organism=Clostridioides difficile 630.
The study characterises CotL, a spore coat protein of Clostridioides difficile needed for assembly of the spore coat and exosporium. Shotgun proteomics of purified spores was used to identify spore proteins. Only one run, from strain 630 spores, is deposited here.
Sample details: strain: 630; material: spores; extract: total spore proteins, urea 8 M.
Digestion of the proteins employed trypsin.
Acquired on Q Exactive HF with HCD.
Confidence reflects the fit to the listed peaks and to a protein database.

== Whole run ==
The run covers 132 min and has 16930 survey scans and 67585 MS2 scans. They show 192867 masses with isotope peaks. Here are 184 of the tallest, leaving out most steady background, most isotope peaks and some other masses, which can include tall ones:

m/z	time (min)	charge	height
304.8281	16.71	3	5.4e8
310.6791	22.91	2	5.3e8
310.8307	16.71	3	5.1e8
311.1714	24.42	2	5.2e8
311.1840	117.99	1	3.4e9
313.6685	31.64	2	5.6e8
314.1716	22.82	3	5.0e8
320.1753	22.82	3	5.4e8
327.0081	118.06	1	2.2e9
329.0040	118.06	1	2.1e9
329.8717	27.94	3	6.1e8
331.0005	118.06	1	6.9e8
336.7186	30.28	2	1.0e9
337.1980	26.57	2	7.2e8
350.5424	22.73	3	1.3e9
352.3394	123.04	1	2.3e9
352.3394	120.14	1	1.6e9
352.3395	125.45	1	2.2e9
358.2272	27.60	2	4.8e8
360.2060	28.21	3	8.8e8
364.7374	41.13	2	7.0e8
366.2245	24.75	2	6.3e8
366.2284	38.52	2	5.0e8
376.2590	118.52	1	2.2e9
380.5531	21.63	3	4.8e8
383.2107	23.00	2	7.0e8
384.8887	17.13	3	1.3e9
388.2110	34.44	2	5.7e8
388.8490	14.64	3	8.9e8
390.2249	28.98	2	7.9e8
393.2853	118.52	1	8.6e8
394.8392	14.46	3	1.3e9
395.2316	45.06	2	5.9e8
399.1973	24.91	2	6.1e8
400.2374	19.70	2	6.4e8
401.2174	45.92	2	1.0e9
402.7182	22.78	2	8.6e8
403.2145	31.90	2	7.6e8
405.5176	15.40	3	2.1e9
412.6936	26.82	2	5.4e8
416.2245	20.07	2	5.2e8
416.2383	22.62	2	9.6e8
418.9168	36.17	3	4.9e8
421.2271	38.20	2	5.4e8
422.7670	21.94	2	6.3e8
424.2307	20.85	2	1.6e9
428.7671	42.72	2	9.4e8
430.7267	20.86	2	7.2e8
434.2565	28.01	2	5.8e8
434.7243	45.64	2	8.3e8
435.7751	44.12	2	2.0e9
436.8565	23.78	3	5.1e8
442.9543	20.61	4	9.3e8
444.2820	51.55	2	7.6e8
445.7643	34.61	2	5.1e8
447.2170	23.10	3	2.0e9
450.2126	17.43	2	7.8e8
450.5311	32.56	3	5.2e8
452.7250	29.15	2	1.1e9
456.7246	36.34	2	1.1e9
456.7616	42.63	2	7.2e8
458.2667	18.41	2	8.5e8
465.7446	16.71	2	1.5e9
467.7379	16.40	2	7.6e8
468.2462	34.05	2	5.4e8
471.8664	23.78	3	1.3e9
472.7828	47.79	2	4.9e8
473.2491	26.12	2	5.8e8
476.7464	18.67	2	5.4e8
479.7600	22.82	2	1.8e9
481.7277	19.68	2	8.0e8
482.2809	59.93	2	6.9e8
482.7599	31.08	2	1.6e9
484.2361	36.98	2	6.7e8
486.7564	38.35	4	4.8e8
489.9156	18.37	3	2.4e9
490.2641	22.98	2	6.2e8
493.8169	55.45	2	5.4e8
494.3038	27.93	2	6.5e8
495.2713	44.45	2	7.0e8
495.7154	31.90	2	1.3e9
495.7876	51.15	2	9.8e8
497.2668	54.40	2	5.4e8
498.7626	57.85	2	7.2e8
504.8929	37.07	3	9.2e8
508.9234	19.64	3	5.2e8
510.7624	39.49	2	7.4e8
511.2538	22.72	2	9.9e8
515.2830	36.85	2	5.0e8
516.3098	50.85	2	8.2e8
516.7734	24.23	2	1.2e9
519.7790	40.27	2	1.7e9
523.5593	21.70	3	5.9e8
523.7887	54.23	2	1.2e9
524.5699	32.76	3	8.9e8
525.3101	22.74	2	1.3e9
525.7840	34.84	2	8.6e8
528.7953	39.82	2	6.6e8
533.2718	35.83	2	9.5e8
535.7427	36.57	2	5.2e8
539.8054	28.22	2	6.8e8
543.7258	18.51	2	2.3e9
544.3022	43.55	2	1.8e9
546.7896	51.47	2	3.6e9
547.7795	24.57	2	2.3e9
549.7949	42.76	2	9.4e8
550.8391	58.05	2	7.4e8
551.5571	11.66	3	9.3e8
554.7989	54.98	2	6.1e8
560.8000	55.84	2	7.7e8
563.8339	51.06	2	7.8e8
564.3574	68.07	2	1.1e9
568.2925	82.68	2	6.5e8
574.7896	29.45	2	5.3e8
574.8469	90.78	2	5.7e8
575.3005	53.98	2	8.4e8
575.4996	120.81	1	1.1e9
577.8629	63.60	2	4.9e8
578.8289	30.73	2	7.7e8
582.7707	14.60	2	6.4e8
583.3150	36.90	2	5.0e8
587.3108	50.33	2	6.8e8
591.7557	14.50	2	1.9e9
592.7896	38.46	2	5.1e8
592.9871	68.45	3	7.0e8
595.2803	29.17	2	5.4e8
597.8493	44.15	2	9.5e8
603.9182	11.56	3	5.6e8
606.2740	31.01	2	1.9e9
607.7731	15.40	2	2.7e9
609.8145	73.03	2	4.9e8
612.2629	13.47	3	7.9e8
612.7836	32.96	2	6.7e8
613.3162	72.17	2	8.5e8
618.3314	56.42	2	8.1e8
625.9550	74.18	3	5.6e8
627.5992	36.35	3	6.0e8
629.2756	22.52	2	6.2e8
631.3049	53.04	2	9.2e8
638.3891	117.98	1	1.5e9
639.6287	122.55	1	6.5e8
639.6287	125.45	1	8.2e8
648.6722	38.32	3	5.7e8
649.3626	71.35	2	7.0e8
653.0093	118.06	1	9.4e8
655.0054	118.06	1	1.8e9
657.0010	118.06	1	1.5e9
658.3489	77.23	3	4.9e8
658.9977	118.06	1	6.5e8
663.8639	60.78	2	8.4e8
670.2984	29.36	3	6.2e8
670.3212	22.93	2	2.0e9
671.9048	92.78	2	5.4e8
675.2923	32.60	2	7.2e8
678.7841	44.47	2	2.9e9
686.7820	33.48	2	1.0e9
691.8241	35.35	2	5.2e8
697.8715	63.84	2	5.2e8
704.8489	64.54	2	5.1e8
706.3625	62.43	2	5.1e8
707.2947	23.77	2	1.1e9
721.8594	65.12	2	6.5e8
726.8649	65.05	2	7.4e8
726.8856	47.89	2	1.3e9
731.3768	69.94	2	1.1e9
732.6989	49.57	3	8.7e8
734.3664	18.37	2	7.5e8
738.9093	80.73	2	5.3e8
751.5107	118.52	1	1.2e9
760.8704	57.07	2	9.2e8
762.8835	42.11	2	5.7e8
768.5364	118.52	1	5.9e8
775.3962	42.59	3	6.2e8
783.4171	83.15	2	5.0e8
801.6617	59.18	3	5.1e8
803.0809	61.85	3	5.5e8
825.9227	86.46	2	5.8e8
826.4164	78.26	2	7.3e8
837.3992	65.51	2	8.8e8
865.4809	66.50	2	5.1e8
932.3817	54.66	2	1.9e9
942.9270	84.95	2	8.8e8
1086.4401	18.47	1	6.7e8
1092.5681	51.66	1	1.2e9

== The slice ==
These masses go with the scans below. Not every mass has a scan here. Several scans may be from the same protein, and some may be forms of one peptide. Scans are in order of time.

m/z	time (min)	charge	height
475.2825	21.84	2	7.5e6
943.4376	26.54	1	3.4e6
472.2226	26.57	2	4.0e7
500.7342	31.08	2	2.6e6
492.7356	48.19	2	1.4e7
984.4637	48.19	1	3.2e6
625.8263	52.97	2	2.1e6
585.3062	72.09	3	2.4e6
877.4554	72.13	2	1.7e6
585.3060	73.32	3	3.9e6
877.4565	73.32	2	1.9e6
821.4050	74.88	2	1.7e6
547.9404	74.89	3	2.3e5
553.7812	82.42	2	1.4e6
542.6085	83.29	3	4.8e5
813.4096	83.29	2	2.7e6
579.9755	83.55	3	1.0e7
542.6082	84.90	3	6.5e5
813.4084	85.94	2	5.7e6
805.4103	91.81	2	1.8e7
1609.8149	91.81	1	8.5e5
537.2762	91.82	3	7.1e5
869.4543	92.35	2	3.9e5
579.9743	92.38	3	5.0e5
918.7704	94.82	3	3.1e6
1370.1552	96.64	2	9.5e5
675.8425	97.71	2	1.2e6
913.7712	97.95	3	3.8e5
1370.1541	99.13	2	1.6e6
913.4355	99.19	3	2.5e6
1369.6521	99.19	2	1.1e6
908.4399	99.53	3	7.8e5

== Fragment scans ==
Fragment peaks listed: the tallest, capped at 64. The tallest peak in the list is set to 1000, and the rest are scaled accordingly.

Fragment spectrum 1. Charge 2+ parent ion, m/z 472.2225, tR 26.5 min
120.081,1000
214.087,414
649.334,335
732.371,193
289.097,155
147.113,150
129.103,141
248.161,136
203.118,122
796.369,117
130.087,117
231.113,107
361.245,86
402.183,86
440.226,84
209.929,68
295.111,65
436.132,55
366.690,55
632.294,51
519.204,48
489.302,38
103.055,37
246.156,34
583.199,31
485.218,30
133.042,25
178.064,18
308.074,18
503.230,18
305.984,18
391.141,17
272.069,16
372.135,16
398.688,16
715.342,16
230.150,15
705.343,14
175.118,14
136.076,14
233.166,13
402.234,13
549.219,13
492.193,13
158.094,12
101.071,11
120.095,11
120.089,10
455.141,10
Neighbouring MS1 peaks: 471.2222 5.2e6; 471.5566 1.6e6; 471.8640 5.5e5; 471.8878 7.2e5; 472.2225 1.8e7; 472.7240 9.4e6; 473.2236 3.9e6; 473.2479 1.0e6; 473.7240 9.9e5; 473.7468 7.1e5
Best candidate: FM(+15.99)C(+57.02)QLTK, probability 0.99
From: Ferredoxin--NADP(+) reductase subunit alpha (CD630_15360, Q18C55)
Assigned peaks: y1 = 147.113, y2 = 248.161, y3 = 361.245, y4 = 489.302, y5 = 649.334, y6 = 796.369, y6^2+ = 398.688, b2 = 295.111, b3 = 455.141, b4 = 583.199, y1-18 = 129.103, y1-17 = 130.087, y2-18 = 230.150, y6-64 = 732.371, y6-64^2+ = 366.690, b2-64 = 231.113, b3-64 = 391.141, b4-64 = 519.204, prec-64^2+ = 440.226, int. C(+57.02)Q = 289.097, int. M(+15.99)C(+57.02) = 308.074, int. C(+57.02)QL = 402.183, int. M(+15.99)C(+57.02)Q = 436.132, int. C(+57.02)QLT = 503.230, int. M(+15.99)C(+57.02)QL = 549.219, Imm-Q = 101.071, Imm-F = 120.081, Imm-C(cam) = 133.042

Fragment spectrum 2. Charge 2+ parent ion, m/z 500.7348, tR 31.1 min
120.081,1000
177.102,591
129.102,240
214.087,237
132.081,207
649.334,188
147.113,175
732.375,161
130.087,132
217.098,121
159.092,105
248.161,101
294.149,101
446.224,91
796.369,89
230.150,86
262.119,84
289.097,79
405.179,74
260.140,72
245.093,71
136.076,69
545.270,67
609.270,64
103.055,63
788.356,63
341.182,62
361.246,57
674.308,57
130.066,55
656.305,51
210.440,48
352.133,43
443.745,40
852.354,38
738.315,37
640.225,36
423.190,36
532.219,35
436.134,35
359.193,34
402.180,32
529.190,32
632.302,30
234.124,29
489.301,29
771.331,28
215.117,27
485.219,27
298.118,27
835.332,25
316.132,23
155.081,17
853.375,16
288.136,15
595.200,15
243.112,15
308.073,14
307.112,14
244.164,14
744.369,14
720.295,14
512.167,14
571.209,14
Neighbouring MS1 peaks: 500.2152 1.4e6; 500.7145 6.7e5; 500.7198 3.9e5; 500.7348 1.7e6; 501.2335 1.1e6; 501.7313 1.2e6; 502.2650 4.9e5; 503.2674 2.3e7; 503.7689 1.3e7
Compared with scan 1, this peptide measures about 57.02 Da heavier. Recurring here: scan 1's y1, y2, y3, y4, y5 and y6. Moved by the same mass: scan 1's b2 to 352.133, b3 to 512.167, b4 to 640.225.
Best candidate: (+57.02)-FM(+15.99)C(+57.02)QLTK, probability 0.90
From: Ferredoxin--NADP(+) reductase subunit alpha (CD630_15360, Q18C55)
Assigned peaks: y1 = 147.113, y2 = 248.161, y3 = 361.246, y4 = 489.301, y5 = 649.334, y6 = 796.369, b2 = 352.133, b3 = 512.167, b4 = 640.225, y1-18 = 129.102, y1-17 = 130.087, y2-18 = 230.150, y5-17 = 632.302, y6-64 = 732.375, b2-64 = 288.136, a1 = 177.102, int. C(+57.02)Q = 289.097, int. M(+15.99)C(+57.02) = 308.073, int. C(+57.02)QL = 402.180, int. M(+15.99)C(+57.02)Q = 436.134, Imm-F = 120.081

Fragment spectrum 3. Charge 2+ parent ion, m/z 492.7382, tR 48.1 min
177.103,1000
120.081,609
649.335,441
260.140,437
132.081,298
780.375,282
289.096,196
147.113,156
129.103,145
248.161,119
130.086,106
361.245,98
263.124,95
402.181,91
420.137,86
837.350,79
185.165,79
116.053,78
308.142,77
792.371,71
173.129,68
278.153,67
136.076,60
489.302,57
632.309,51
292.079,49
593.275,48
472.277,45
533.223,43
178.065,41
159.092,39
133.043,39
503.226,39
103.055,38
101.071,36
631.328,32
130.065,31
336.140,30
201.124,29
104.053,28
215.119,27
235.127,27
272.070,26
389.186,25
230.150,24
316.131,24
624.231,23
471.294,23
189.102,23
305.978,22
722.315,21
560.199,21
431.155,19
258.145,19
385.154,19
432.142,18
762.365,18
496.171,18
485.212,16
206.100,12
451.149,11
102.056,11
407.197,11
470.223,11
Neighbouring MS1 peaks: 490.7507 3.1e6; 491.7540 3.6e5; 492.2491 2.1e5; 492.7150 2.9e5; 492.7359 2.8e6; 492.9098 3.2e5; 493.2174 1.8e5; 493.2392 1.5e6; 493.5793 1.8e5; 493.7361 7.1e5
Compared with scan 2, this peptide measures about 15.99 Da lighter. Shared peaks include that scan's y1, y2, y3, y4 and y5. Shifted by that mass: that scan's b2 to 336.140, b3 to 496.171, b4 to 624.231, y6 to 780.375.
Best candidate: (+57.02)-FMC(+57.02)QLTK, probability 0.85
From: Ferredoxin--NADP(+) reductase subunit alpha (CD630_15360, Q18C55)
Assigned peaks: y1 = 147.113, y2 = 248.161, y3 = 361.245, y4 = 489.302, y5 = 649.335, y6 = 780.375, b2 = 336.140, b3 = 496.171, b4 = 624.231, y1-18 = 129.103, y1-17 = 130.086, y2-18 = 230.150, y4-18 = 471.294, y4-17 = 472.277, y5-18 = 631.328, y5-17 = 632.309, y6-18 = 762.365, a1 = 177.103, a2 = 308.142, int. C(+57.02)Q = 289.096, int. MC(+57.02) = 292.079, int. C(+57.02)QL = 402.181, int. MC(+57.02)Q = 420.137, int. C(+57.02)QLT = 503.226, int. MC(+57.02)QL = 533.223, Imm-Q = 101.071, Imm-M = 104.053, Imm-F = 120.081, Imm-C(cam) = 133.043

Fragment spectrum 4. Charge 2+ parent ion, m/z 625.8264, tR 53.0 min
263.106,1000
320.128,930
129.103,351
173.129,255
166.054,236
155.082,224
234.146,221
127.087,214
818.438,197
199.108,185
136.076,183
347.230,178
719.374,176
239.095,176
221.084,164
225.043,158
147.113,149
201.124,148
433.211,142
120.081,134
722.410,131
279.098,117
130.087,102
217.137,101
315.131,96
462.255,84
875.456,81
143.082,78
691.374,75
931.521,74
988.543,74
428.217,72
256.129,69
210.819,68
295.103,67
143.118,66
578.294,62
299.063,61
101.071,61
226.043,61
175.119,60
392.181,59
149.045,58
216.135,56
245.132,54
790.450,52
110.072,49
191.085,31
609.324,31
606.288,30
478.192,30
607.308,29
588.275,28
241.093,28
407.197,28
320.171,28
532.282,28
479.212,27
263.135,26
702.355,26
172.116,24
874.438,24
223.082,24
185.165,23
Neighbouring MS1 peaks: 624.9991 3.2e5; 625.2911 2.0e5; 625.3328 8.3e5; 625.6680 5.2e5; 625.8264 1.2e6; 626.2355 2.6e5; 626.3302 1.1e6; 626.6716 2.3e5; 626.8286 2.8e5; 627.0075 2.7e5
Best candidate: KYDQAIVIGPM(+15.99), probability 0.99
From: Ferredoxin--NADP(+) reductase subunit alpha (CD630_15360, Q18C55)
Assigned peaks: y1 = 166.054, y2 = 263.106, y3 = 320.128, y4 = 433.211, y5 = 532.282, b3 = 407.197, b5 = 606.288, b6 = 719.374, b7 = 818.438, b8 = 931.521, b9 = 988.543, y2-64 = 199.108, y3-64 = 256.129, b5-18 = 588.275, b6-17 = 702.355, a5 = 578.294, a6 = 691.374, a7 = 790.450, int. GP-28 = 127.087, int. GP = 155.082, int. YD = 279.098, int. DQA = 315.131, int. DQAI = 428.217, int. YDQA = 478.192, Imm-Q = 101.071, Imm-Y = 136.076

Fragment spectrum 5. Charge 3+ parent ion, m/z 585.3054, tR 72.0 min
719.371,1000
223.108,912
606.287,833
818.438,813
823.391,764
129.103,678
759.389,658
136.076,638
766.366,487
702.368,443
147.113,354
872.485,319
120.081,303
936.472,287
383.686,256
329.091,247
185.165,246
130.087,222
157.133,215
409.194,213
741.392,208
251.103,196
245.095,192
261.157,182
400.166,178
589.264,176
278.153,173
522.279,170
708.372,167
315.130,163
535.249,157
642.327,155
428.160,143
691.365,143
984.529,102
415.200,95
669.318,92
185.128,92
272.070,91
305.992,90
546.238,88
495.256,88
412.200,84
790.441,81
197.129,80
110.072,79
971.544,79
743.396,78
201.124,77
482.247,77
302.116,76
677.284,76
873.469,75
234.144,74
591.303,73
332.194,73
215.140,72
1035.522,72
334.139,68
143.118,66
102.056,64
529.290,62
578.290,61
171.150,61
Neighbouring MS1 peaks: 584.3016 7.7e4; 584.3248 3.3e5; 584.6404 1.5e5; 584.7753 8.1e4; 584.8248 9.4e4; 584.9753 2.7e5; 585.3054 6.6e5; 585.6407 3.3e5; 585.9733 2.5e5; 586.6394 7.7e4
Compared with scan 4, the neutral mass is about 503.26 Da heavier. Shared peaks include scan 4's b5, b6 and b7. Shifted by that mass: that scan's y1 to 669.318 (y5 here), y2 to 766.366 (y6 here), y3 to 823.391 (y7 here), y4 to 936.472 (y8 here).
Best candidate: KYDQAIVIGPM(+15.99)IMMK, probability 0.99
From: Ferredoxin--NADP(+) reductase subunit alpha (CD630_15360, Q18C55)
Assigned peaks: y1 = 147.113, y2 = 278.153, y3 = 409.194, y4 = 522.279, y5 = 669.318, y6 = 766.366, y6^2+ = 383.686, y7 = 823.391, y7^2+ = 412.200, y8 = 936.472, b4 = 535.249, b5 = 606.287, b6 = 719.371, b7 = 818.438, y1-18 = 129.103, y1-17 = 130.087, y6-64 = 702.368, y7-64 = 759.389, y9-64 = 971.544, b5-17 = 589.264, a5 = 578.290, a7 = 790.441, int. AI-28 = 157.133, int. AI = 185.128, int. PM(+15.99) = 245.095, int. GPM(+15.99) = 302.116, int. DQA = 315.130, int. IGPM(+15.99) = 415.200, Imm-Y = 136.076

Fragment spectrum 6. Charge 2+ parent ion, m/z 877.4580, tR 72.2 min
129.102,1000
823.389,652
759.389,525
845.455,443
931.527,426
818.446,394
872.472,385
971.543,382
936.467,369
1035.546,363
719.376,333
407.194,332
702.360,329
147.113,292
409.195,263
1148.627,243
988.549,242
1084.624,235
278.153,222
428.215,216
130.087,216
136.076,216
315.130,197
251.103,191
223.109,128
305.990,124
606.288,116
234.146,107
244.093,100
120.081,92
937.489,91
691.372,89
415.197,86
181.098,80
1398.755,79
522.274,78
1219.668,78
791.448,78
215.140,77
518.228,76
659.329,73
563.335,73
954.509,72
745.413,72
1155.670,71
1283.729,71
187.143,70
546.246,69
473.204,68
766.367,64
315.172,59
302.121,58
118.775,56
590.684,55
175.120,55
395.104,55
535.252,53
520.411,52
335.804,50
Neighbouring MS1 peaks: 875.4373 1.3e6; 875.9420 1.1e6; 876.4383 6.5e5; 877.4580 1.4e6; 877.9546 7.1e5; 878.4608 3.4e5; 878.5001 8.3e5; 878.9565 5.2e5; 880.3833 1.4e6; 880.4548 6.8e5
Same neutral mass as scan 5, in a different charge state and at about the same time. The peaks in common include scan 5's b7, y1, y2, y3, y4, y6, y7 and y8.
Best candidate: KYDQAIVIGPM(+15.99)IMMK, probability 0.99
From: Ferredoxin--NADP(+) reductase subunit alpha (CD630_15360, Q18C55)
Assigned peaks: y1 = 147.113, y2 = 278.153, y3 = 409.195, y4 = 522.274, y6 = 766.367, y7 = 823.389, y8 = 936.467, y9 = 1035.546, y10 = 1148.627, y11 = 1219.668, b3 = 407.194, b4 = 535.252, b5 = 606.288, b6 = 719.376, b7 = 818.446, b8 = 931.527, b9 = 988.549, y1-18 = 129.102, y1-17 = 130.087, y7-64 = 759.389, y8-64 = 872.472, y9-64 = 971.543, y10-64 = 1084.624, y11-64 = 1155.670, y12-64 = 1283.729, y13-64 = 1398.755, b4-17 = 518.228, prec-64^2+ = 845.455, int. DQ = 244.093, int. DQA = 315.130, int. DQAI = 428.215, Imm-Y = 136.076

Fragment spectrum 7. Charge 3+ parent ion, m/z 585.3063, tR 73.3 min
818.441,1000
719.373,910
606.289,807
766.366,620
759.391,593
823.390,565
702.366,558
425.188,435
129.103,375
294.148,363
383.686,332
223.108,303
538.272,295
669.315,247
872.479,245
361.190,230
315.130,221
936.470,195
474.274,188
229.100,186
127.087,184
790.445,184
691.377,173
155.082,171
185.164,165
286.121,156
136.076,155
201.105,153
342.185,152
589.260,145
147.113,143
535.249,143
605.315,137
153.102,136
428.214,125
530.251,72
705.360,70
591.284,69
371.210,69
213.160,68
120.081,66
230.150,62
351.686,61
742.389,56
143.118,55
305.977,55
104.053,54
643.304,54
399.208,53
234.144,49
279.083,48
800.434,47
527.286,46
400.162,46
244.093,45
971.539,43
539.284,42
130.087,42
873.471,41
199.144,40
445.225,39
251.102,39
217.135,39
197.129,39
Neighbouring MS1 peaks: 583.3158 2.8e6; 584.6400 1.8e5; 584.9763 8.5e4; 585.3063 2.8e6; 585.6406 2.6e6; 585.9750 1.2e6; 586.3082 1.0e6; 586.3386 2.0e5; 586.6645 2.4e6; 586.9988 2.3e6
The same precursor as scan 5. A modification may sit on another residue here, which would move the fragments between the two sites. Shared peaks include that scan's b6, b7, y1, y5, y6, y6^2+, y7 and y8.
Best candidate: KYDQAIVIGPMIMM(+15.99)K, probability 0.98
From: Ferredoxin--NADP(+) reductase subunit alpha (CD630_15360, Q18C55)
Assigned peaks: y1 = 147.113, y2 = 294.148, y3 = 425.188, y4 = 538.272, y5 = 669.315, y6 = 766.366, y6^2+ = 383.686, y7 = 823.390, y8 = 936.470, b4 = 535.249, b5 = 606.289, b6 = 719.373, b7 = 818.441, y1-18 = 129.103, y1-17 = 130.087, y2-64 = 230.150, y3-64 = 361.190, y4-64 = 474.274, y5-64 = 605.315, y6-64 = 702.366, y6-64^2+ = 351.686, y7-64 = 759.391, y9-64 = 971.539, b5-17 = 589.260, b7-18 = 800.434, a6 = 691.377, a7 = 790.445, int. GP-28 = 127.087, int. GP = 155.082, int. IV-28 = 185.164, int. PM-28 = 201.105, int. IV = 213.160, int. PM = 229.100, int. DQ = 244.093, int. MM(+15.99) = 279.083, int. GPM = 286.121, int. DQA = 315.130, int. PMI = 342.185, int. IGPM = 399.208, int. DQAI = 428.214, Imm-M = 104.053, Imm-Y = 136.076

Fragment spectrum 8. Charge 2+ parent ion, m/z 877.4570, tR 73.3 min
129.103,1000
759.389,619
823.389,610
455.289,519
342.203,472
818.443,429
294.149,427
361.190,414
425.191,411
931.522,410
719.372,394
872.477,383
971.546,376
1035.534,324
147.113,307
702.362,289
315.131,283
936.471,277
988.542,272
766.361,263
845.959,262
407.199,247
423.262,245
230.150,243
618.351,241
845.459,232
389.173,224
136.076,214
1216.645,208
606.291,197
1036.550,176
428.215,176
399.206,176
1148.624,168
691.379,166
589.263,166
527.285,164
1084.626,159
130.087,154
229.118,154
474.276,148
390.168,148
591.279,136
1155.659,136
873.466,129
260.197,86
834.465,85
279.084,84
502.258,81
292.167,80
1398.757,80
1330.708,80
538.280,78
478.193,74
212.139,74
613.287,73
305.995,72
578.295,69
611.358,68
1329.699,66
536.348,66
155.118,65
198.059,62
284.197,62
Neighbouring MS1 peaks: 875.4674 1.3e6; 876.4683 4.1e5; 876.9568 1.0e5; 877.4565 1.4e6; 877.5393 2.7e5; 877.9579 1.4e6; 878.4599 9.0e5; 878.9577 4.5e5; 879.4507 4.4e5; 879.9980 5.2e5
The same precursor as scan 6. A modification may sit on another residue here, which would move the fragments between the two sites. Recurring here: scan 6's b8, b9, y1, y6, y7, y8, y9 and y10.
Best candidate: KYDQAIVIGPMIMM(+15.99)K, probability 0.95
From: Ferredoxin--NADP(+) reductase subunit alpha (CD630_15360, Q18C55)
Assigned peaks: y1 = 147.113, y2 = 294.149, y3 = 425.191, y4 = 538.280, y6 = 766.361, y7 = 823.389, y8 = 936.471, y9 = 1035.534, y10 = 1148.624, b2 = 292.167, b3 = 407.199, b5 = 606.291, b6 = 719.372, b7 = 818.443, b8 = 931.522, b9 = 988.542, b11 = 1216.645, b12 = 1329.699, y1-18 = 129.103, y1-17 = 130.087, y2-64 = 230.150, y3-64 = 361.190, y4-64 = 474.276, y7-64 = 759.389, y8-64 = 872.477, y9-64 = 971.546, y10-64 = 1084.626, y11-64 = 1155.659, y12-17 = 1330.708, y13-64 = 1398.757, b3-17 = 390.168, b5-17 = 589.263, a5 = 578.295, a6 = 691.379, prec-64^2+ = 845.459, int. MM(+15.99) = 279.084, int. AIV = 284.197, int. DQA = 315.131, int. IGPM = 399.206, int. DQAI = 428.215, int. YDQA = 478.193, Imm-Y = 136.076, prec-64^2+ M+1 = 845.959

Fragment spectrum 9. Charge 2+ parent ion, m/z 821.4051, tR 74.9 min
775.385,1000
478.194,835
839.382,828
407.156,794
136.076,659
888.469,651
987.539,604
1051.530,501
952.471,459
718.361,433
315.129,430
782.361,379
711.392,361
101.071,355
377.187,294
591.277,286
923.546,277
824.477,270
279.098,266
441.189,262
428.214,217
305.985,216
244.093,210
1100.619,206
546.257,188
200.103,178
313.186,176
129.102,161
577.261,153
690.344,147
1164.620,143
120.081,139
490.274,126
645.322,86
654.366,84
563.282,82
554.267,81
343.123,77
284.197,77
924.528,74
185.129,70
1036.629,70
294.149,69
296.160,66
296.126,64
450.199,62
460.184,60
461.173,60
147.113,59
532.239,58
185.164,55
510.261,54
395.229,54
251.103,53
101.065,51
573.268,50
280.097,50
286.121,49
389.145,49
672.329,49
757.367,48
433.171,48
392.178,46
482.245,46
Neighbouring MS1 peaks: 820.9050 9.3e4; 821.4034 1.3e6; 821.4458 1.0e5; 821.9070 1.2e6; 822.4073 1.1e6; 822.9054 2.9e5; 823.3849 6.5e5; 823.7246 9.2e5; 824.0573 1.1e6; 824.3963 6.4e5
Best candidate: YDQAIVIGPMIM(+15.99)M(+15.99)K, probability 0.98
From: Ferredoxin--NADP(+) reductase subunit alpha (CD630_15360, Q18C55)
Assigned peaks: y1 = 147.113, y2 = 294.149, y4 = 554.267, y6 = 782.361, y7 = 839.382, y8 = 952.471, y9 = 1051.530, y10 = 1164.620, b2 = 279.098, b3 = 407.156, b4 = 478.194, b5 = 591.277, b6 = 690.344, y1-18 = 129.102, y3-64 = 377.187, y6-64 = 718.361, y7-64 = 775.385, y8-64 = 888.469, y9-64 = 987.539, y10-64 = 1100.619, b3-18 = 389.145, b4-18 = 460.184, b5-18 = 573.268, b6-18 = 672.329, a2 = 251.103, a4 = 450.199, a5 = 563.282, int. AI = 185.129, int. QA = 200.103, int. DQ = 244.093, int. AIV = 284.197, int. GPM = 286.121, int. QAI = 313.186, int. DQA = 315.129, int. DQAI = 428.214, Imm-Q = 101.071, Imm-Y = 136.076

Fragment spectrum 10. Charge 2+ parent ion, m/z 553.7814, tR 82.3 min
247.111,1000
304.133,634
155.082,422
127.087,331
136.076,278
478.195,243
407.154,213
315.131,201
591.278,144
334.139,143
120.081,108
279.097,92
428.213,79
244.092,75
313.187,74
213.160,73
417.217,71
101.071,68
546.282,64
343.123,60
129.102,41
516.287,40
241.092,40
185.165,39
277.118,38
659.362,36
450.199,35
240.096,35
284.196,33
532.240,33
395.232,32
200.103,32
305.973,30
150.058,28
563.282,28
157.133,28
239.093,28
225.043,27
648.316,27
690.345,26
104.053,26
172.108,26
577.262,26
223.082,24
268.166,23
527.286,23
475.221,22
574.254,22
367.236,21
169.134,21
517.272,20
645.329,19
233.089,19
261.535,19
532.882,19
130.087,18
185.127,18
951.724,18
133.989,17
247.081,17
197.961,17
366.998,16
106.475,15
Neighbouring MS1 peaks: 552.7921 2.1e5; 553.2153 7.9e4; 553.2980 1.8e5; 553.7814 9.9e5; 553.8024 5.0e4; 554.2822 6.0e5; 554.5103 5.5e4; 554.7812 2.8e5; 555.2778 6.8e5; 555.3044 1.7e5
Compared with scan 9, the neutral mass is about 535.25 Da lighter. The peaks in common include scan 9's b2, b3, b4, b5 and b6. Shifted by that mass: scan 9's y6 to 247.111 (y2 here), y7 to 304.133 (y3 here), y8 to 417.217 (y4 here), y9 to 516.287 (y5 here).
Best candidate: YDQAIVIGPM, probability 0.99
From: Ferredoxin--NADP(+) reductase subunit alpha (CD630_15360, Q18C55)
Assigned peaks: y1 = 150.058, y2 = 247.111, y3 = 304.133, y4 = 417.217, y5 = 516.287, b2 = 279.097, b3 = 407.154, b4 = 478.195, b5 = 591.278, b6 = 690.345, b5-17 = 574.254, a4 = 450.199, a5 = 563.282, int. GP-28 = 127.087, int. GP = 155.082, int. AI-28 = 157.133, int. QA-28 = 172.108, int. AI = 185.127, int. IV-28 = 185.165, int. QA = 200.103, int. IV = 213.160, int. DQ = 244.092, int. IGP = 268.166, int. AIV = 284.196, int. QAI = 313.187, int. DQA = 315.131, int. VIGP = 367.236, int. DQAI = 428.213, Imm-Q = 101.071, Imm-M = 104.053, Imm-Y = 136.076

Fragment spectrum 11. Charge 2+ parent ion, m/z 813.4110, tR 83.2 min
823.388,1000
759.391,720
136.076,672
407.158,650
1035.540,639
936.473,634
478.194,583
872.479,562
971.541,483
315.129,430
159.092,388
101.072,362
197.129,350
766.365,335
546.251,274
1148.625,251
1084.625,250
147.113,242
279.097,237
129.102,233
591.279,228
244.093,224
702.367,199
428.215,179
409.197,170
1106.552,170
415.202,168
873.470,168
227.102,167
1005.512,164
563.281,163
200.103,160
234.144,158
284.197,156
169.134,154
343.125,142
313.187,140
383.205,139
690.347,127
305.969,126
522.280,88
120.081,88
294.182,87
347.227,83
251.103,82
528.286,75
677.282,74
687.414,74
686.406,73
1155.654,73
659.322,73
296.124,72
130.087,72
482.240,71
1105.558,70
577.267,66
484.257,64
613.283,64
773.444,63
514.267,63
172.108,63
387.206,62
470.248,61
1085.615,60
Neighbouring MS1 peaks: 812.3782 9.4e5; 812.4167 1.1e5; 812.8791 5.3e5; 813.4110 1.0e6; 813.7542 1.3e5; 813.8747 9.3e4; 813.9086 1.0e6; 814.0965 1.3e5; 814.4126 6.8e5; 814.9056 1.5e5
Against scan 9, the neutral mass is about 15.99 Da lighter. Recurring here: that scan's b2, b3, b4, b5, b6 and y1. Shifted by that mass: that scan's y6 to 766.365, y7 to 823.388, y8 to 936.473, y9 to 1035.540, y10 to 1148.625.
Best candidate: YDQAIVIGPM(+15.99)IMMK, probability 0.98
From: Ferredoxin--NADP(+) reductase subunit alpha (CD630_15360, Q18C55)
Assigned peaks: y1 = 147.113, y3 = 409.197, y4 = 522.280, y6 = 766.365, y7 = 823.388, y8 = 936.473, y9 = 1035.540, y10 = 1148.625, b2 = 279.097, b3 = 407.158, b4 = 478.194, b5 = 591.279, b6 = 690.347, y1-18 = 129.102, y1-17 = 130.087, y6-64 = 702.367, y7-64 = 759.391, y8-64 = 872.479, y9-64 = 971.541, y10-64 = 1084.625, a2 = 251.103, a5 = 563.281, int. QA-28 = 172.108, int. QA = 200.103, int. DQ = 244.093, int. AIV = 284.197, int. QAI = 313.187, int. DQA = 315.129, int. IGPM(+15.99) = 415.202, int. DQAI = 428.215, Imm-Q = 101.072, Imm-Y = 136.076

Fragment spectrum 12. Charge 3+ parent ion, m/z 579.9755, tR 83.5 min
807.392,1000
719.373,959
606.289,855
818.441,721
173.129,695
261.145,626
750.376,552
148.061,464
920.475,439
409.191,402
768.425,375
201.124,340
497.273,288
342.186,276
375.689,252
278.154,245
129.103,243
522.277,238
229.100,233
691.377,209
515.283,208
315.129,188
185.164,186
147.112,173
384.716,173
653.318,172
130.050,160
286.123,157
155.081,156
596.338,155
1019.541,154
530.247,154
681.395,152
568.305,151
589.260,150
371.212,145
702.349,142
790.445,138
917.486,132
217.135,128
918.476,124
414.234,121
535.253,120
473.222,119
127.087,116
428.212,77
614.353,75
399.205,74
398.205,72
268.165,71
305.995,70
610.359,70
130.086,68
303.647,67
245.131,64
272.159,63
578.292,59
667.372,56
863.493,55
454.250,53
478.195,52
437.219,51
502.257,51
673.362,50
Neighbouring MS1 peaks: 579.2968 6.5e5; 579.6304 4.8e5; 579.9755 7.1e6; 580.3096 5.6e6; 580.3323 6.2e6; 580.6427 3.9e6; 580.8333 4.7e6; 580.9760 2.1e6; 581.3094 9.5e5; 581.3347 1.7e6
Against scan 5, this peptide measures about 15.99 Da lighter. Recurring here: scan 5's b4, b5, b6, b7, y1, y2, y3 and y4. Shifted by that mass, divided by the ion's charge: that scan's y5 to 653.318, y6 to 750.376, y6^2+ to 375.689, y7 to 807.392, y8 to 920.475.
Best candidate: KYDQAIVIGPMIMMK, probability 0.99
From: Ferredoxin--NADP(+) reductase subunit alpha (CD630_15360, Q18C55)
Assigned peaks: y1 = 147.112, y2 = 278.154, y3 = 409.191, y4 = 522.277, y5 = 653.318, y6 = 750.376, y6^2+ = 375.689, y7 = 807.392, y8 = 920.475, y9 = 1019.541, b4 = 535.253, b5 = 606.289, b5^2+ = 303.647, b6 = 719.373, b7 = 818.441, y1-18 = 129.103, y1-17 = 130.086, b5-17 = 589.260, b6-17 = 702.349, a5 = 578.292, a6 = 691.377, a7 = 790.445, int. GP-28 = 127.087, int. GP = 155.081, int. MI-28 = 217.135, int. PM = 229.100, int. MI = 245.131, int. IGP = 268.165, int. GPM = 286.123, int. DQA = 315.129, int. PMI = 342.186, int. IGPM = 399.205, int. DQAI = 428.212, int. PMIM = 473.222, int. YDQA = 478.195

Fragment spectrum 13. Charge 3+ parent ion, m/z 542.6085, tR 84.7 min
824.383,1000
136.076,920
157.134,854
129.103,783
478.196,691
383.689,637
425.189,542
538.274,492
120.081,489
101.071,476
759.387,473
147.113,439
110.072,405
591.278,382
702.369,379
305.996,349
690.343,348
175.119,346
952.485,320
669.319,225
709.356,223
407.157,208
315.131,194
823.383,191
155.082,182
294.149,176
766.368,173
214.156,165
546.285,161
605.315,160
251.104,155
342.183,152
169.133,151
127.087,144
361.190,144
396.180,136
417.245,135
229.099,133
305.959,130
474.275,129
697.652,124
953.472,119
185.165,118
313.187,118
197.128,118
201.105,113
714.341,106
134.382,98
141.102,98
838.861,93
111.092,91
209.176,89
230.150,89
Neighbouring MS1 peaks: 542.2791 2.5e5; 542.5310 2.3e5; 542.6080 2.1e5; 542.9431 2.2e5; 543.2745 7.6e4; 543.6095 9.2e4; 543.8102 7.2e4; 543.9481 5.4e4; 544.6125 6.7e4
The same neutral mass as scan 11, in a different charge state, but 2 min later. A modification may sit on another residue here, which would move the fragments between the two sites. Shared peaks include scan 11's b3, b4, b5, b6, y1, y6 and y7.
Best candidate: YDQAIVIGPMIMM(+15.99)K, probability 0.95
From: Ferredoxin--NADP(+) reductase subunit alpha (CD630_15360, Q18C55)
Assigned peaks: y1 = 147.113, y2 = 294.149, y3 = 425.189, y4 = 538.274, y5 = 669.319, y6 = 766.368, y6^2+ = 383.689, y7 = 823.383, b3 = 407.157, b4 = 478.196, b5 = 591.278, b6 = 690.343, y1-18 = 129.103, y2-64 = 230.150, y3-64 = 361.190, y4-64 = 474.275, y5-64 = 605.315, y6-64 = 702.369, y7-64 = 759.387, a2 = 251.104, int. QAI = 313.187, int. DQA = 315.131, int. PMI = 342.183, Imm-Q = 101.071, Imm-Y = 136.076

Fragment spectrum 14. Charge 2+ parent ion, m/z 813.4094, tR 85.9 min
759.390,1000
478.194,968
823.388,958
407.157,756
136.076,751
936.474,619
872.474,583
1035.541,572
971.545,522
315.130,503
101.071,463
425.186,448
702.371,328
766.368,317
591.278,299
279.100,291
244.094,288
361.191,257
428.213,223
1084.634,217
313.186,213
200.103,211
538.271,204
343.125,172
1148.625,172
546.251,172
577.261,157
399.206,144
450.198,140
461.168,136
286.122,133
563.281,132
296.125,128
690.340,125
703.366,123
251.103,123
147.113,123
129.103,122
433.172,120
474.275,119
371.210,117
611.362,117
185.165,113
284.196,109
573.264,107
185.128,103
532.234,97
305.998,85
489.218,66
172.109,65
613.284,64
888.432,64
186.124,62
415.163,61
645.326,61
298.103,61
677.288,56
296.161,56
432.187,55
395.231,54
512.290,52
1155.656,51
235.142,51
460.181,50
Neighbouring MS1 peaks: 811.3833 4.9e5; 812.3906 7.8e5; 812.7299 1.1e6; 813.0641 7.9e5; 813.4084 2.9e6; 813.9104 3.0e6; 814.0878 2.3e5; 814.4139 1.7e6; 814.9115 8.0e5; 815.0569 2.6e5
Same neutral mass as scan 13, in a different charge state. The peaks in common include scan 13's b4, b5, b6, y1, y3, y4, y6 and y7.
Best candidate: YDQAIVIGPMIMM(+15.99)K, probability 0.60; or YDQAIVIGPMIM(+15.99)MK, probability 0.40
Same sequence; the site is what is uncertain.
From: Ferredoxin--NADP(+) reductase subunit alpha (CD630_15360, Q18C55)
Assigned peaks for the leading candidate: y1 = 147.113, y3 = 425.186, y4 = 538.271, y6 = 766.368, y7 = 823.388, y8 = 936.474, y9 = 1035.541, y10 = 1148.625, b2 = 279.100, b3 = 407.157, b4 = 478.194, b5 = 591.278, b6 = 690.340, y1-18 = 129.103, y3-64 = 361.191, y4-64 = 474.275, y6-64 = 702.371, y7-64 = 759.390, y8-64 = 872.474, y9-64 = 971.545, y10-64 = 1084.634, y11-64 = 1155.656, b4-18 = 460.181, b4-17 = 461.168, b5-18 = 573.264, a2 = 251.103, a4 = 450.198, a5 = 563.281, int. QA-28 = 172.109, int. AI = 185.128, int. QA = 200.103, int. DQ = 244.094, int. AIV = 284.196, int. GPM = 286.122, int. QAI = 313.186, int. DQA = 315.130, int. IGPM = 399.206, int. DQAI = 428.213, Imm-Q = 101.071, Imm-Y = 136.076

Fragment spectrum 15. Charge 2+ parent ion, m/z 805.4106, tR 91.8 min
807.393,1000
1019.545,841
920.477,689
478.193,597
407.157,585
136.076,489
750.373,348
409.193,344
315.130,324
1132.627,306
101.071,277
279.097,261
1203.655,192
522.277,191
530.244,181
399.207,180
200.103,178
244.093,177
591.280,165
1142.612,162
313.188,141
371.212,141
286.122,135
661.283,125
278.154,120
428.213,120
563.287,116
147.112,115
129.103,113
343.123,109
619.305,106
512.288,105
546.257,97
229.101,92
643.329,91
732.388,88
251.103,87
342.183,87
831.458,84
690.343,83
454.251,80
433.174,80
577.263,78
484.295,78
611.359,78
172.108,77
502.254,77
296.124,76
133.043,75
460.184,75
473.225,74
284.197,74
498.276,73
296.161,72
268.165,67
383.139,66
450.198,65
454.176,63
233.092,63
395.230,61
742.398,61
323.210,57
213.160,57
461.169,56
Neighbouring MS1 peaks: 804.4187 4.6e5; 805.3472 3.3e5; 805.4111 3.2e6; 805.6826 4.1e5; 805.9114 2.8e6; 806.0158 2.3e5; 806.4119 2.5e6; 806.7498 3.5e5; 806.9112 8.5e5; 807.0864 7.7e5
Compared with scan 13, the neutral mass is about 16.00 Da lighter. Recurring here: scan 13's b3, b4, b5, b6 and y1. Moved by the same mass: scan 13's y2 to 278.154, y3 to 409.193, y4 to 522.277, y6 to 750.373, y7 to 807.393.
Best candidate: YDQAIVIGPMIMMK, probability 0.99
From: Ferredoxin--NADP(+) reductase subunit alpha (CD630_15360, Q18C55)
Assigned peaks: y1 = 147.112, y2 = 278.154, y3 = 409.193, y4 = 522.277, y6 = 750.373, y7 = 807.393, y8 = 920.477, y9 = 1019.545, y10 = 1132.627, y11 = 1203.655, b2 = 279.097, b3 = 407.157, b4 = 478.193, b5 = 591.280, b6 = 690.343, y1-18 = 129.103, b4-18 = 460.184, b4-17 = 461.169, a2 = 251.103, a4 = 450.198, int. QA-28 = 172.108, int. QA = 200.103, int. IV = 213.160, int. PM = 229.101, int. DQ = 244.093, int. IGP = 268.165, int. AIV = 284.197, int. GPM = 286.122, int. QAI = 313.188, int. DQA = 315.130, int. PMI = 342.183, int. IGPM = 399.207, int. DQAI = 428.213, int. PMIM = 473.225, Imm-Q = 101.071, Imm-Y = 136.076

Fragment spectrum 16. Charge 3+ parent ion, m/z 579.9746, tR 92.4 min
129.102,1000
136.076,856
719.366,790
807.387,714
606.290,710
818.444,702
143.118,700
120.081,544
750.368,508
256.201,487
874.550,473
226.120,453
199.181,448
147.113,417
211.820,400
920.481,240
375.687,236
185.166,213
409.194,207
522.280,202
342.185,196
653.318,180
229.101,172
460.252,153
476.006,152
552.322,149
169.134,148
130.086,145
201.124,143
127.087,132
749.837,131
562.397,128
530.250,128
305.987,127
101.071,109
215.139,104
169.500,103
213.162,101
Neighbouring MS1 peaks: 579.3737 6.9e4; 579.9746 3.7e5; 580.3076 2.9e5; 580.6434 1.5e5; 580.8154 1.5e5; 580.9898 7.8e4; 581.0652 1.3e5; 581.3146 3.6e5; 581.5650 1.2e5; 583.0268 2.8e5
Same precursor as scan 12, but 9 min later. Shared peaks include that scan's y1, y3, y4, y5, y6, y6^2+, y7 and y8.
Best candidate: KYDQAIVIGPMIMMK, probability 0.99
From: Ferredoxin--NADP(+) reductase subunit alpha (CD630_15360, Q18C55)
Assigned peaks: y1 = 147.113, y3 = 409.194, y4 = 522.280, y5 = 653.318, y6 = 750.368, y6^2+ = 375.687, y7 = 807.387, y8 = 920.481, b5 = 606.290, b6 = 719.366, b7 = 818.444, y1-18 = 129.102, y1-17 = 130.086, int. PM = 229.101, int. PMI = 342.185, Imm-Q = 101.071, Imm-Y = 136.076

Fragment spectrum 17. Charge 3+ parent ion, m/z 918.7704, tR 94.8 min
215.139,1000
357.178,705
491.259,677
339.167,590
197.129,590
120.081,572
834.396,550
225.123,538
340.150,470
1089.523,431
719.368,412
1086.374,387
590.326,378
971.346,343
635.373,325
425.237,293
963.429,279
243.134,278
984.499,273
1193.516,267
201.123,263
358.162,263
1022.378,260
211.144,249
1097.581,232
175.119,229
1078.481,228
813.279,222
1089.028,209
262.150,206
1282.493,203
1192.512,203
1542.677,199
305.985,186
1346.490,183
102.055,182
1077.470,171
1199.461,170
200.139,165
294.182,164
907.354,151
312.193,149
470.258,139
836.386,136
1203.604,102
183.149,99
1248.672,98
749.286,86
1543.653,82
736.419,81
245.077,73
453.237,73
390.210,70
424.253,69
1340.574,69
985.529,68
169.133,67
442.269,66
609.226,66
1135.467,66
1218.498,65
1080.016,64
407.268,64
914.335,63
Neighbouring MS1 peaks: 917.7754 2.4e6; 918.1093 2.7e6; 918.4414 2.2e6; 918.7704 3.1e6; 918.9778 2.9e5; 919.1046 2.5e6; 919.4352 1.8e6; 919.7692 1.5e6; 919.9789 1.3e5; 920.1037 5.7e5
Best candidate: ELNIPTIVSLNTIM(+15.99)IDGTGM(+15.99)C(+57.02)GGC(+57.02)R, probability 0.90
From: Ferredoxin--NADP(+) reductase subunit alpha (CD630_15360, Q18C55)
Assigned peaks: y1 = 175.119, y5 = 609.226, y7 = 813.279, y8 = 914.335, y9 = 971.346, y10 = 1086.374, y11 = 1199.461, y12 = 1346.490, b2 = 243.134, b3 = 357.178, b4 = 470.258, y7-64 = 749.286, y9-64 = 907.354, y10-64 = 1022.378, y11-64 = 1135.467, y12-64 = 1282.493, b2-18 = 225.123, b3-18 = 339.167, b3-17 = 340.150, b4-17 = 453.237, a1 = 102.055, a2 = 215.139, int. IPT-18 = 294.182, int. IPT = 312.193

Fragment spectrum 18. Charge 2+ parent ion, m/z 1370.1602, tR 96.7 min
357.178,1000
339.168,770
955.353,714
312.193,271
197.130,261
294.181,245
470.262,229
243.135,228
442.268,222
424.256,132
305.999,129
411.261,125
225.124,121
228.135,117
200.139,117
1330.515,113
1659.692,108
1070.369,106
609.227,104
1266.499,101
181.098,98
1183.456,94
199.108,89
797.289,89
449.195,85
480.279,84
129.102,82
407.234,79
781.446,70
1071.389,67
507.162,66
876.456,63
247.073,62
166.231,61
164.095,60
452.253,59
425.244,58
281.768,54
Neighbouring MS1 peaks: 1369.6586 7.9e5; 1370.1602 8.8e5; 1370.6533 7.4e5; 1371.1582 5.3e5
Best candidate: ELNIPTIVSLNTIM(+15.99)IDGTGMC(+57.02)GGC(+57.02)R via the M+1 peak, probability 0.90
From: Ferredoxin--NADP(+) reductase subunit alpha (CD630_15360, Q18C55)
Assigned peaks: y4 = 449.195, y5 = 609.227, y7 = 797.289, y9 = 955.353, y10 = 1070.369, y11 = 1183.456, y12 = 1330.515, b2 = 243.135, b3 = 357.178, b4 = 470.262, b7 = 781.446, y12-64 = 1266.499, b2-18 = 225.124, b3-18 = 339.168, b4-18 = 452.253, a4 = 442.268, int. PT-18 = 181.098, int. PT = 199.108, int. LN-28 = 200.139, int. LN = 228.135, int. IPT-18 = 294.181, int. IPT = 312.193, int. PTIV = 411.261

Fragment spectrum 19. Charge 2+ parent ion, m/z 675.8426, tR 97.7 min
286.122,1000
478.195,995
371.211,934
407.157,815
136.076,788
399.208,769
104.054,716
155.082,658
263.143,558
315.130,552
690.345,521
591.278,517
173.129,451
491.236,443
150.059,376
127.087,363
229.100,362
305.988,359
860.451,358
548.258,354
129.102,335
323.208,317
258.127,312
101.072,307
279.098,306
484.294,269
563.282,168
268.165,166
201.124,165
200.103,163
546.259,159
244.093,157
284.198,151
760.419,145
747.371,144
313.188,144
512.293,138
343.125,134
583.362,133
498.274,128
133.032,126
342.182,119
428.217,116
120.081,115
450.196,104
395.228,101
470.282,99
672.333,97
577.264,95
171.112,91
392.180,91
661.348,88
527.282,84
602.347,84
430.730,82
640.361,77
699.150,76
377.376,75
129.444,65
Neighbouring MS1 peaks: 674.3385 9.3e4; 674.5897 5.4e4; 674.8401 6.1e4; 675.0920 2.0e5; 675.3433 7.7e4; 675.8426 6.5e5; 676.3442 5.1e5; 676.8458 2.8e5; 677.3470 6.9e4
Against scan 10, this peptide measures about 244.12 Da heavier. Recurring here: scan 10's b2, b3, b4, b5, b6 and y1. Shifted by that mass: scan 10's y2 to 491.236 (y4 here), y3 to 548.258 (y5 here), y4 to 661.348 (y6 here).
Best candidate: YDQAIVIGPMIM, probability 0.99
From: Ferredoxin--NADP(+) reductase subunit alpha (CD630_15360, Q18C55)
Assigned peaks: y1 = 150.059, y2 = 263.143, y4 = 491.236, y5 = 548.258, y6 = 661.348, b2 = 279.098, b3 = 407.157, b4 = 478.195, b5 = 591.278, b6 = 690.345, b8 = 860.451, b6-18 = 672.333, a4 = 450.196, a5 = 563.282, int. GP-28 = 127.087, int. GP = 155.082, int. IG = 171.112, int. QA = 200.103, int. PM = 229.100, int. DQ = 244.093, int. IGP = 268.165, int. AIV = 284.198, int. GPM = 286.122, int. QAI = 313.188, int. DQA = 315.130, int. PMI = 342.182, int. IGPM = 399.208, int. DQAI = 428.217, Imm-Q = 101.072, Imm-M = 104.054, Imm-Y = 136.076

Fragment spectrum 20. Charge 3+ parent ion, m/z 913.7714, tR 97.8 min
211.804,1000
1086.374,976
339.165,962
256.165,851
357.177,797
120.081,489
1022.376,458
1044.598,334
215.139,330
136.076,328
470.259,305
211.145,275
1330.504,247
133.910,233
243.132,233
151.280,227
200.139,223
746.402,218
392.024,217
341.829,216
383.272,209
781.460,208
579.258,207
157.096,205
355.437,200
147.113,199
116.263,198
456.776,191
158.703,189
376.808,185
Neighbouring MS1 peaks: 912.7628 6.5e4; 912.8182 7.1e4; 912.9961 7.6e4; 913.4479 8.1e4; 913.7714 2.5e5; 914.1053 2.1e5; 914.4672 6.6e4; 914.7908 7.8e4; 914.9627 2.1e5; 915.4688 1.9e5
Best candidate: ELNIPTIVSLNTIMIDGTGM(+15.99)C(+57.02)GGC(+57.02)R via the M+1 peak, probability 0.90
From: Ferredoxin--NADP(+) reductase subunit alpha (CD630_15360, Q18C55)
Assigned peaks: y10 = 1086.374, y12 = 1330.504, b2 = 243.132, b3 = 357.177, b4 = 470.259, y10-64 = 1022.376, b3-18 = 339.165, a2 = 215.139

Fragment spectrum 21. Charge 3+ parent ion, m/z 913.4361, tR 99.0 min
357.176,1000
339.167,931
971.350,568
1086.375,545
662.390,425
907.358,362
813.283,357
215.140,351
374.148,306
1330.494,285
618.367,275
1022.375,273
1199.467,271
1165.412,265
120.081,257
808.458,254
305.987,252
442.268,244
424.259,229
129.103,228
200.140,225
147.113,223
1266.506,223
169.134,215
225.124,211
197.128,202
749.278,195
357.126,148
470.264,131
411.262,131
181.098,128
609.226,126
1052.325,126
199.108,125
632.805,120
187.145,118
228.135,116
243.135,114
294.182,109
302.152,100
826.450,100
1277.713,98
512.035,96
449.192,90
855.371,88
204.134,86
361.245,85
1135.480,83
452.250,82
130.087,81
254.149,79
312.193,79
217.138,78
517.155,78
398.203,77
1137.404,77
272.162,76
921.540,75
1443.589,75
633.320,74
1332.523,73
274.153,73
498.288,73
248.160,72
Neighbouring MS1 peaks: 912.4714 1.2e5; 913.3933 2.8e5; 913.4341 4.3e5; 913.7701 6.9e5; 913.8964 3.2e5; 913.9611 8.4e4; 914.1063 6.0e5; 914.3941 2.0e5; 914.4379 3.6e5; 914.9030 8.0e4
Compared with scan 17, this peptide measures about 16.00 Da lighter. The peaks in common include scan 17's b2, b3, b4, y5, y7, y9, y10 and y11. Shifted by that mass: that scan's y12 to 1330.494.
Best candidate: ELNIPTIVSLNTIMIDGTGM(+15.99)C(+57.02)GGC(+57.02)R, probability 0.90
From: Ferredoxin--NADP(+) reductase subunit alpha (CD630_15360, Q18C55)
Assigned peaks: y4 = 449.192, y5 = 609.226, y7 = 813.283, y9 = 971.350, y10 = 1086.375, y11 = 1199.467, y12 = 1330.494, y13 = 1443.589, b2 = 243.135, b3 = 357.176, b4 = 470.264, y7-64 = 749.278, y9-64 = 907.358, y10-64 = 1022.375, y12-64 = 1266.506, b2-18 = 225.124, b3-18 = 339.167, b4-18 = 452.250, b12-18 = 1277.713, a2 = 215.140, a4 = 442.268, int. PT-18 = 181.098, int. PT = 199.108, int. LN-28 = 200.140, int. LN = 228.135, int. IPT-18 = 294.182, int. IPT = 312.193, int. PTIV = 411.262

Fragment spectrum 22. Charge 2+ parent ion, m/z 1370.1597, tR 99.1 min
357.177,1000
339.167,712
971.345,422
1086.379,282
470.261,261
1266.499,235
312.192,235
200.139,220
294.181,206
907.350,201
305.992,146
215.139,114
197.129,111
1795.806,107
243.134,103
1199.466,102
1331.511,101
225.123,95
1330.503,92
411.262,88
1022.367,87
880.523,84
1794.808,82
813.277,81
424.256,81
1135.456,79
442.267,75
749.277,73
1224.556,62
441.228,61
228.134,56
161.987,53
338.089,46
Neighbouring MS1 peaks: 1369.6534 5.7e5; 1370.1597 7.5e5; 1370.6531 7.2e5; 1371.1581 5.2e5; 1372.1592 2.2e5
Best candidate: ELNIPTIVSLNTIMIDGTGM(+15.99)C(+57.02)GGC(+57.02)R via the M+1 peak, probability 0.90
From: Ferredoxin--NADP(+) reductase subunit alpha (CD630_15360, Q18C55)
Assigned peaks: y7 = 813.277, y9 = 971.345, y10 = 1086.379, y11 = 1199.466, y12 = 1330.503, b2 = 243.134, b3 = 357.177, b4 = 470.261, b8 = 880.523, y7-64 = 749.277, y9-64 = 907.350, y11-64 = 1135.456, y12-64 = 1266.499, b2-18 = 225.123, b3-18 = 339.167, a2 = 215.139, a4 = 442.267, int. LN-28 = 200.139, int. LN = 228.134, int. IPT-18 = 294.181, int. IPT = 312.192, int. PTIV = 411.262, y12 M+1 = 1331.511

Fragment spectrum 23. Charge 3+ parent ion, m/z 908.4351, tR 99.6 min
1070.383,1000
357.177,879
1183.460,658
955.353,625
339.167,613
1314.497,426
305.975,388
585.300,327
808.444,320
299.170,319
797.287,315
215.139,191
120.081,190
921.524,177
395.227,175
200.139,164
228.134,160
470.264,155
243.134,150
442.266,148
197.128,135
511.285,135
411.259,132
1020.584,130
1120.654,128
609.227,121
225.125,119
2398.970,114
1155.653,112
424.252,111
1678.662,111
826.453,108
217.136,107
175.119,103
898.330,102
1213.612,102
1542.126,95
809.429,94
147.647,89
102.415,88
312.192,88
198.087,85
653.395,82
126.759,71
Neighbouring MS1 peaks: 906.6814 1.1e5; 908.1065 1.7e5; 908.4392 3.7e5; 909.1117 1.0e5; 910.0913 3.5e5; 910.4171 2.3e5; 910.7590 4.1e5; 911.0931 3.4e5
Compared with scan 21, the neutral mass is about 15.00 Da lighter. The peaks in common include that scan's b2, b3, b4 and y5.
Best candidate: ELNIPTIVSLN(+0.98)TIMIDGTGMC(+57.02)GGC(+57.02)R, probability 0.70; or ELNIPTIVSLNTIMIDGTGMC(+57.02)GGC(+57.02)R via the M+1 peak, probability 0.20
Either deamidation, or the instrument picked a heavier isotope.
From: Ferredoxin--NADP(+) reductase subunit alpha (CD630_15360, Q18C55)
Assigned peaks for the leading candidate: y1 = 175.119, y5 = 609.227, y7 = 797.287, y8 = 898.330, y9 = 955.353, y10 = 1070.383, y11 = 1183.460, y12 = 1314.497, b2 = 243.134, b3 = 357.177, b4 = 470.264, b2-18 = 225.125, b3-18 = 339.167, a2 = 215.139, a4 = 442.266, int. LN-28 = 200.139, int. LN = 228.134, int. IPT = 312.192, int. PTIV = 411.259

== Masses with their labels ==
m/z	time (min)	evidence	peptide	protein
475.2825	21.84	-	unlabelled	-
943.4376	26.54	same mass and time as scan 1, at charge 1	FM(+15.99)C(+57.02)QLTK	Ferredoxin--NADP(+) reductase subunit alpha (Q18C55)
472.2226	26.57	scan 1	FM(+15.99)C(+57.02)QLTK	Ferredoxin--NADP(+) reductase subunit alpha (Q18C55)
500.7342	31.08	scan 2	(+57.02)-FM(+15.99)C(+57.02)QLTK	Ferredoxin--NADP(+) reductase subunit alpha (Q18C55)
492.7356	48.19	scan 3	(+57.02)-FMC(+57.02)QLTK	Ferredoxin--NADP(+) reductase subunit alpha (Q18C55)
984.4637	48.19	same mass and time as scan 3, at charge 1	(+57.02)-FMC(+57.02)QLTK	Ferredoxin--NADP(+) reductase subunit alpha (Q18C55)
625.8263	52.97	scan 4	KYDQAIVIGPM(+15.99)	Ferredoxin--NADP(+) reductase subunit alpha (Q18C55)
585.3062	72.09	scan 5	KYDQAIVIGPM(+15.99)IMMK	Ferredoxin--NADP(+) reductase subunit alpha (Q18C55)
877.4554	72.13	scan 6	KYDQAIVIGPM(+15.99)IMMK	Ferredoxin--NADP(+) reductase subunit alpha (Q18C55)
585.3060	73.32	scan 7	KYDQAIVIGPMIMM(+15.99)K	Ferredoxin--NADP(+) reductase subunit alpha (Q18C55)
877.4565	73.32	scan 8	KYDQAIVIGPMIMM(+15.99)K	Ferredoxin--NADP(+) reductase subunit alpha (Q18C55)
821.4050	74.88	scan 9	YDQAIVIGPMIM(+15.99)M(+15.99)K	Ferredoxin--NADP(+) reductase subunit alpha (Q18C55)
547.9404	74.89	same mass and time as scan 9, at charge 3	YDQAIVIGPMIM(+15.99)M(+15.99)K	Ferredoxin--NADP(+) reductase subunit alpha (Q18C55)
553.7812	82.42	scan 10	YDQAIVIGPM	Ferredoxin--NADP(+) reductase subunit alpha (Q18C55)
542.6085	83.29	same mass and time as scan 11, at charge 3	YDQAIVIGPM(+15.99)IMMK	Ferredoxin--NADP(+) reductase subunit alpha (Q18C55)
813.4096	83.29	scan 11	YDQAIVIGPM(+15.99)IMMK	Ferredoxin--NADP(+) reductase subunit alpha (Q18C55)
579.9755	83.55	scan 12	KYDQAIVIGPMIMMK	Ferredoxin--NADP(+) reductase subunit alpha (Q18C55)
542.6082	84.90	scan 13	YDQAIVIGPMIMM(+15.99)K	Ferredoxin--NADP(+) reductase subunit alpha (Q18C55)
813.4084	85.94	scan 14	YDQAIVIGPMIMM(+15.99)K (site uncertain)	Ferredoxin--NADP(+) reductase subunit alpha (Q18C55)
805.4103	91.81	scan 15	YDQAIVIGPMIMMK	Ferredoxin--NADP(+) reductase subunit alpha (Q18C55)
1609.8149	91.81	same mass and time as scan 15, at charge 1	YDQAIVIGPMIMMK	Ferredoxin--NADP(+) reductase subunit alpha (Q18C55)
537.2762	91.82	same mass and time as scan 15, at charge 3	YDQAIVIGPMIMMK	Ferredoxin--NADP(+) reductase subunit alpha (Q18C55)
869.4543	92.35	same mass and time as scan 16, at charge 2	KYDQAIVIGPMIMMK	Ferredoxin--NADP(+) reductase subunit alpha (Q18C55)
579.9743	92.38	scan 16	KYDQAIVIGPMIMMK	Ferredoxin--NADP(+) reductase subunit alpha (Q18C55)
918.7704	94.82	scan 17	ELNIPTIVSLNTIM(+15.99)IDGTGM(+15.99)C(+57.02)GGC(+57.02)R	Ferredoxin--NADP(+) reductase subunit alpha (Q18C55)
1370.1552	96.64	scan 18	ELNIPTIVSLNTIM(+15.99)IDGTGMC(+57.02)GGC(+57.02)R via the M+1 peak	Ferredoxin--NADP(+) reductase subunit alpha (Q18C55)
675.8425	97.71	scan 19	YDQAIVIGPMIM	Ferredoxin--NADP(+) reductase subunit alpha (Q18C55)
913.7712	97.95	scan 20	ELNIPTIVSLNTIMIDGTGM(+15.99)C(+57.02)GGC(+57.02)R via the M+1 peak	Ferredoxin--NADP(+) reductase subunit alpha (Q18C55)
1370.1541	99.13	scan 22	ELNIPTIVSLNTIMIDGTGM(+15.99)C(+57.02)GGC(+57.02)R via the M+1 peak	Ferredoxin--NADP(+) reductase subunit alpha (Q18C55)
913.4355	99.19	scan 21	ELNIPTIVSLNTIMIDGTGM(+15.99)C(+57.02)GGC(+57.02)R	Ferredoxin--NADP(+) reductase subunit alpha (Q18C55)
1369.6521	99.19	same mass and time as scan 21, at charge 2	ELNIPTIVSLNTIMIDGTGM(+15.99)C(+57.02)GGC(+57.02)R	Ferredoxin--NADP(+) reductase subunit alpha (Q18C55)
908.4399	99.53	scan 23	ELNIPTIVSLN(+0.98)TIMIDGTGMC(+57.02)GGC(+57.02)R (uncertain)	Ferredoxin--NADP(+) reductase subunit alpha (Q18C55)

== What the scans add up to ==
- Scans 1, 2, 3, 4, 5, 6, 7, 8, 9, 10, 11, 12, 13, 14, 15, 16, 17, 18, 19, 20, 21, 22 and 23: 7 peptides of Ferredoxin--NADP(+) reductase subunit alpha (CD630_15360, Q18C55). These scans cover residues 189-235 of its 297 residues.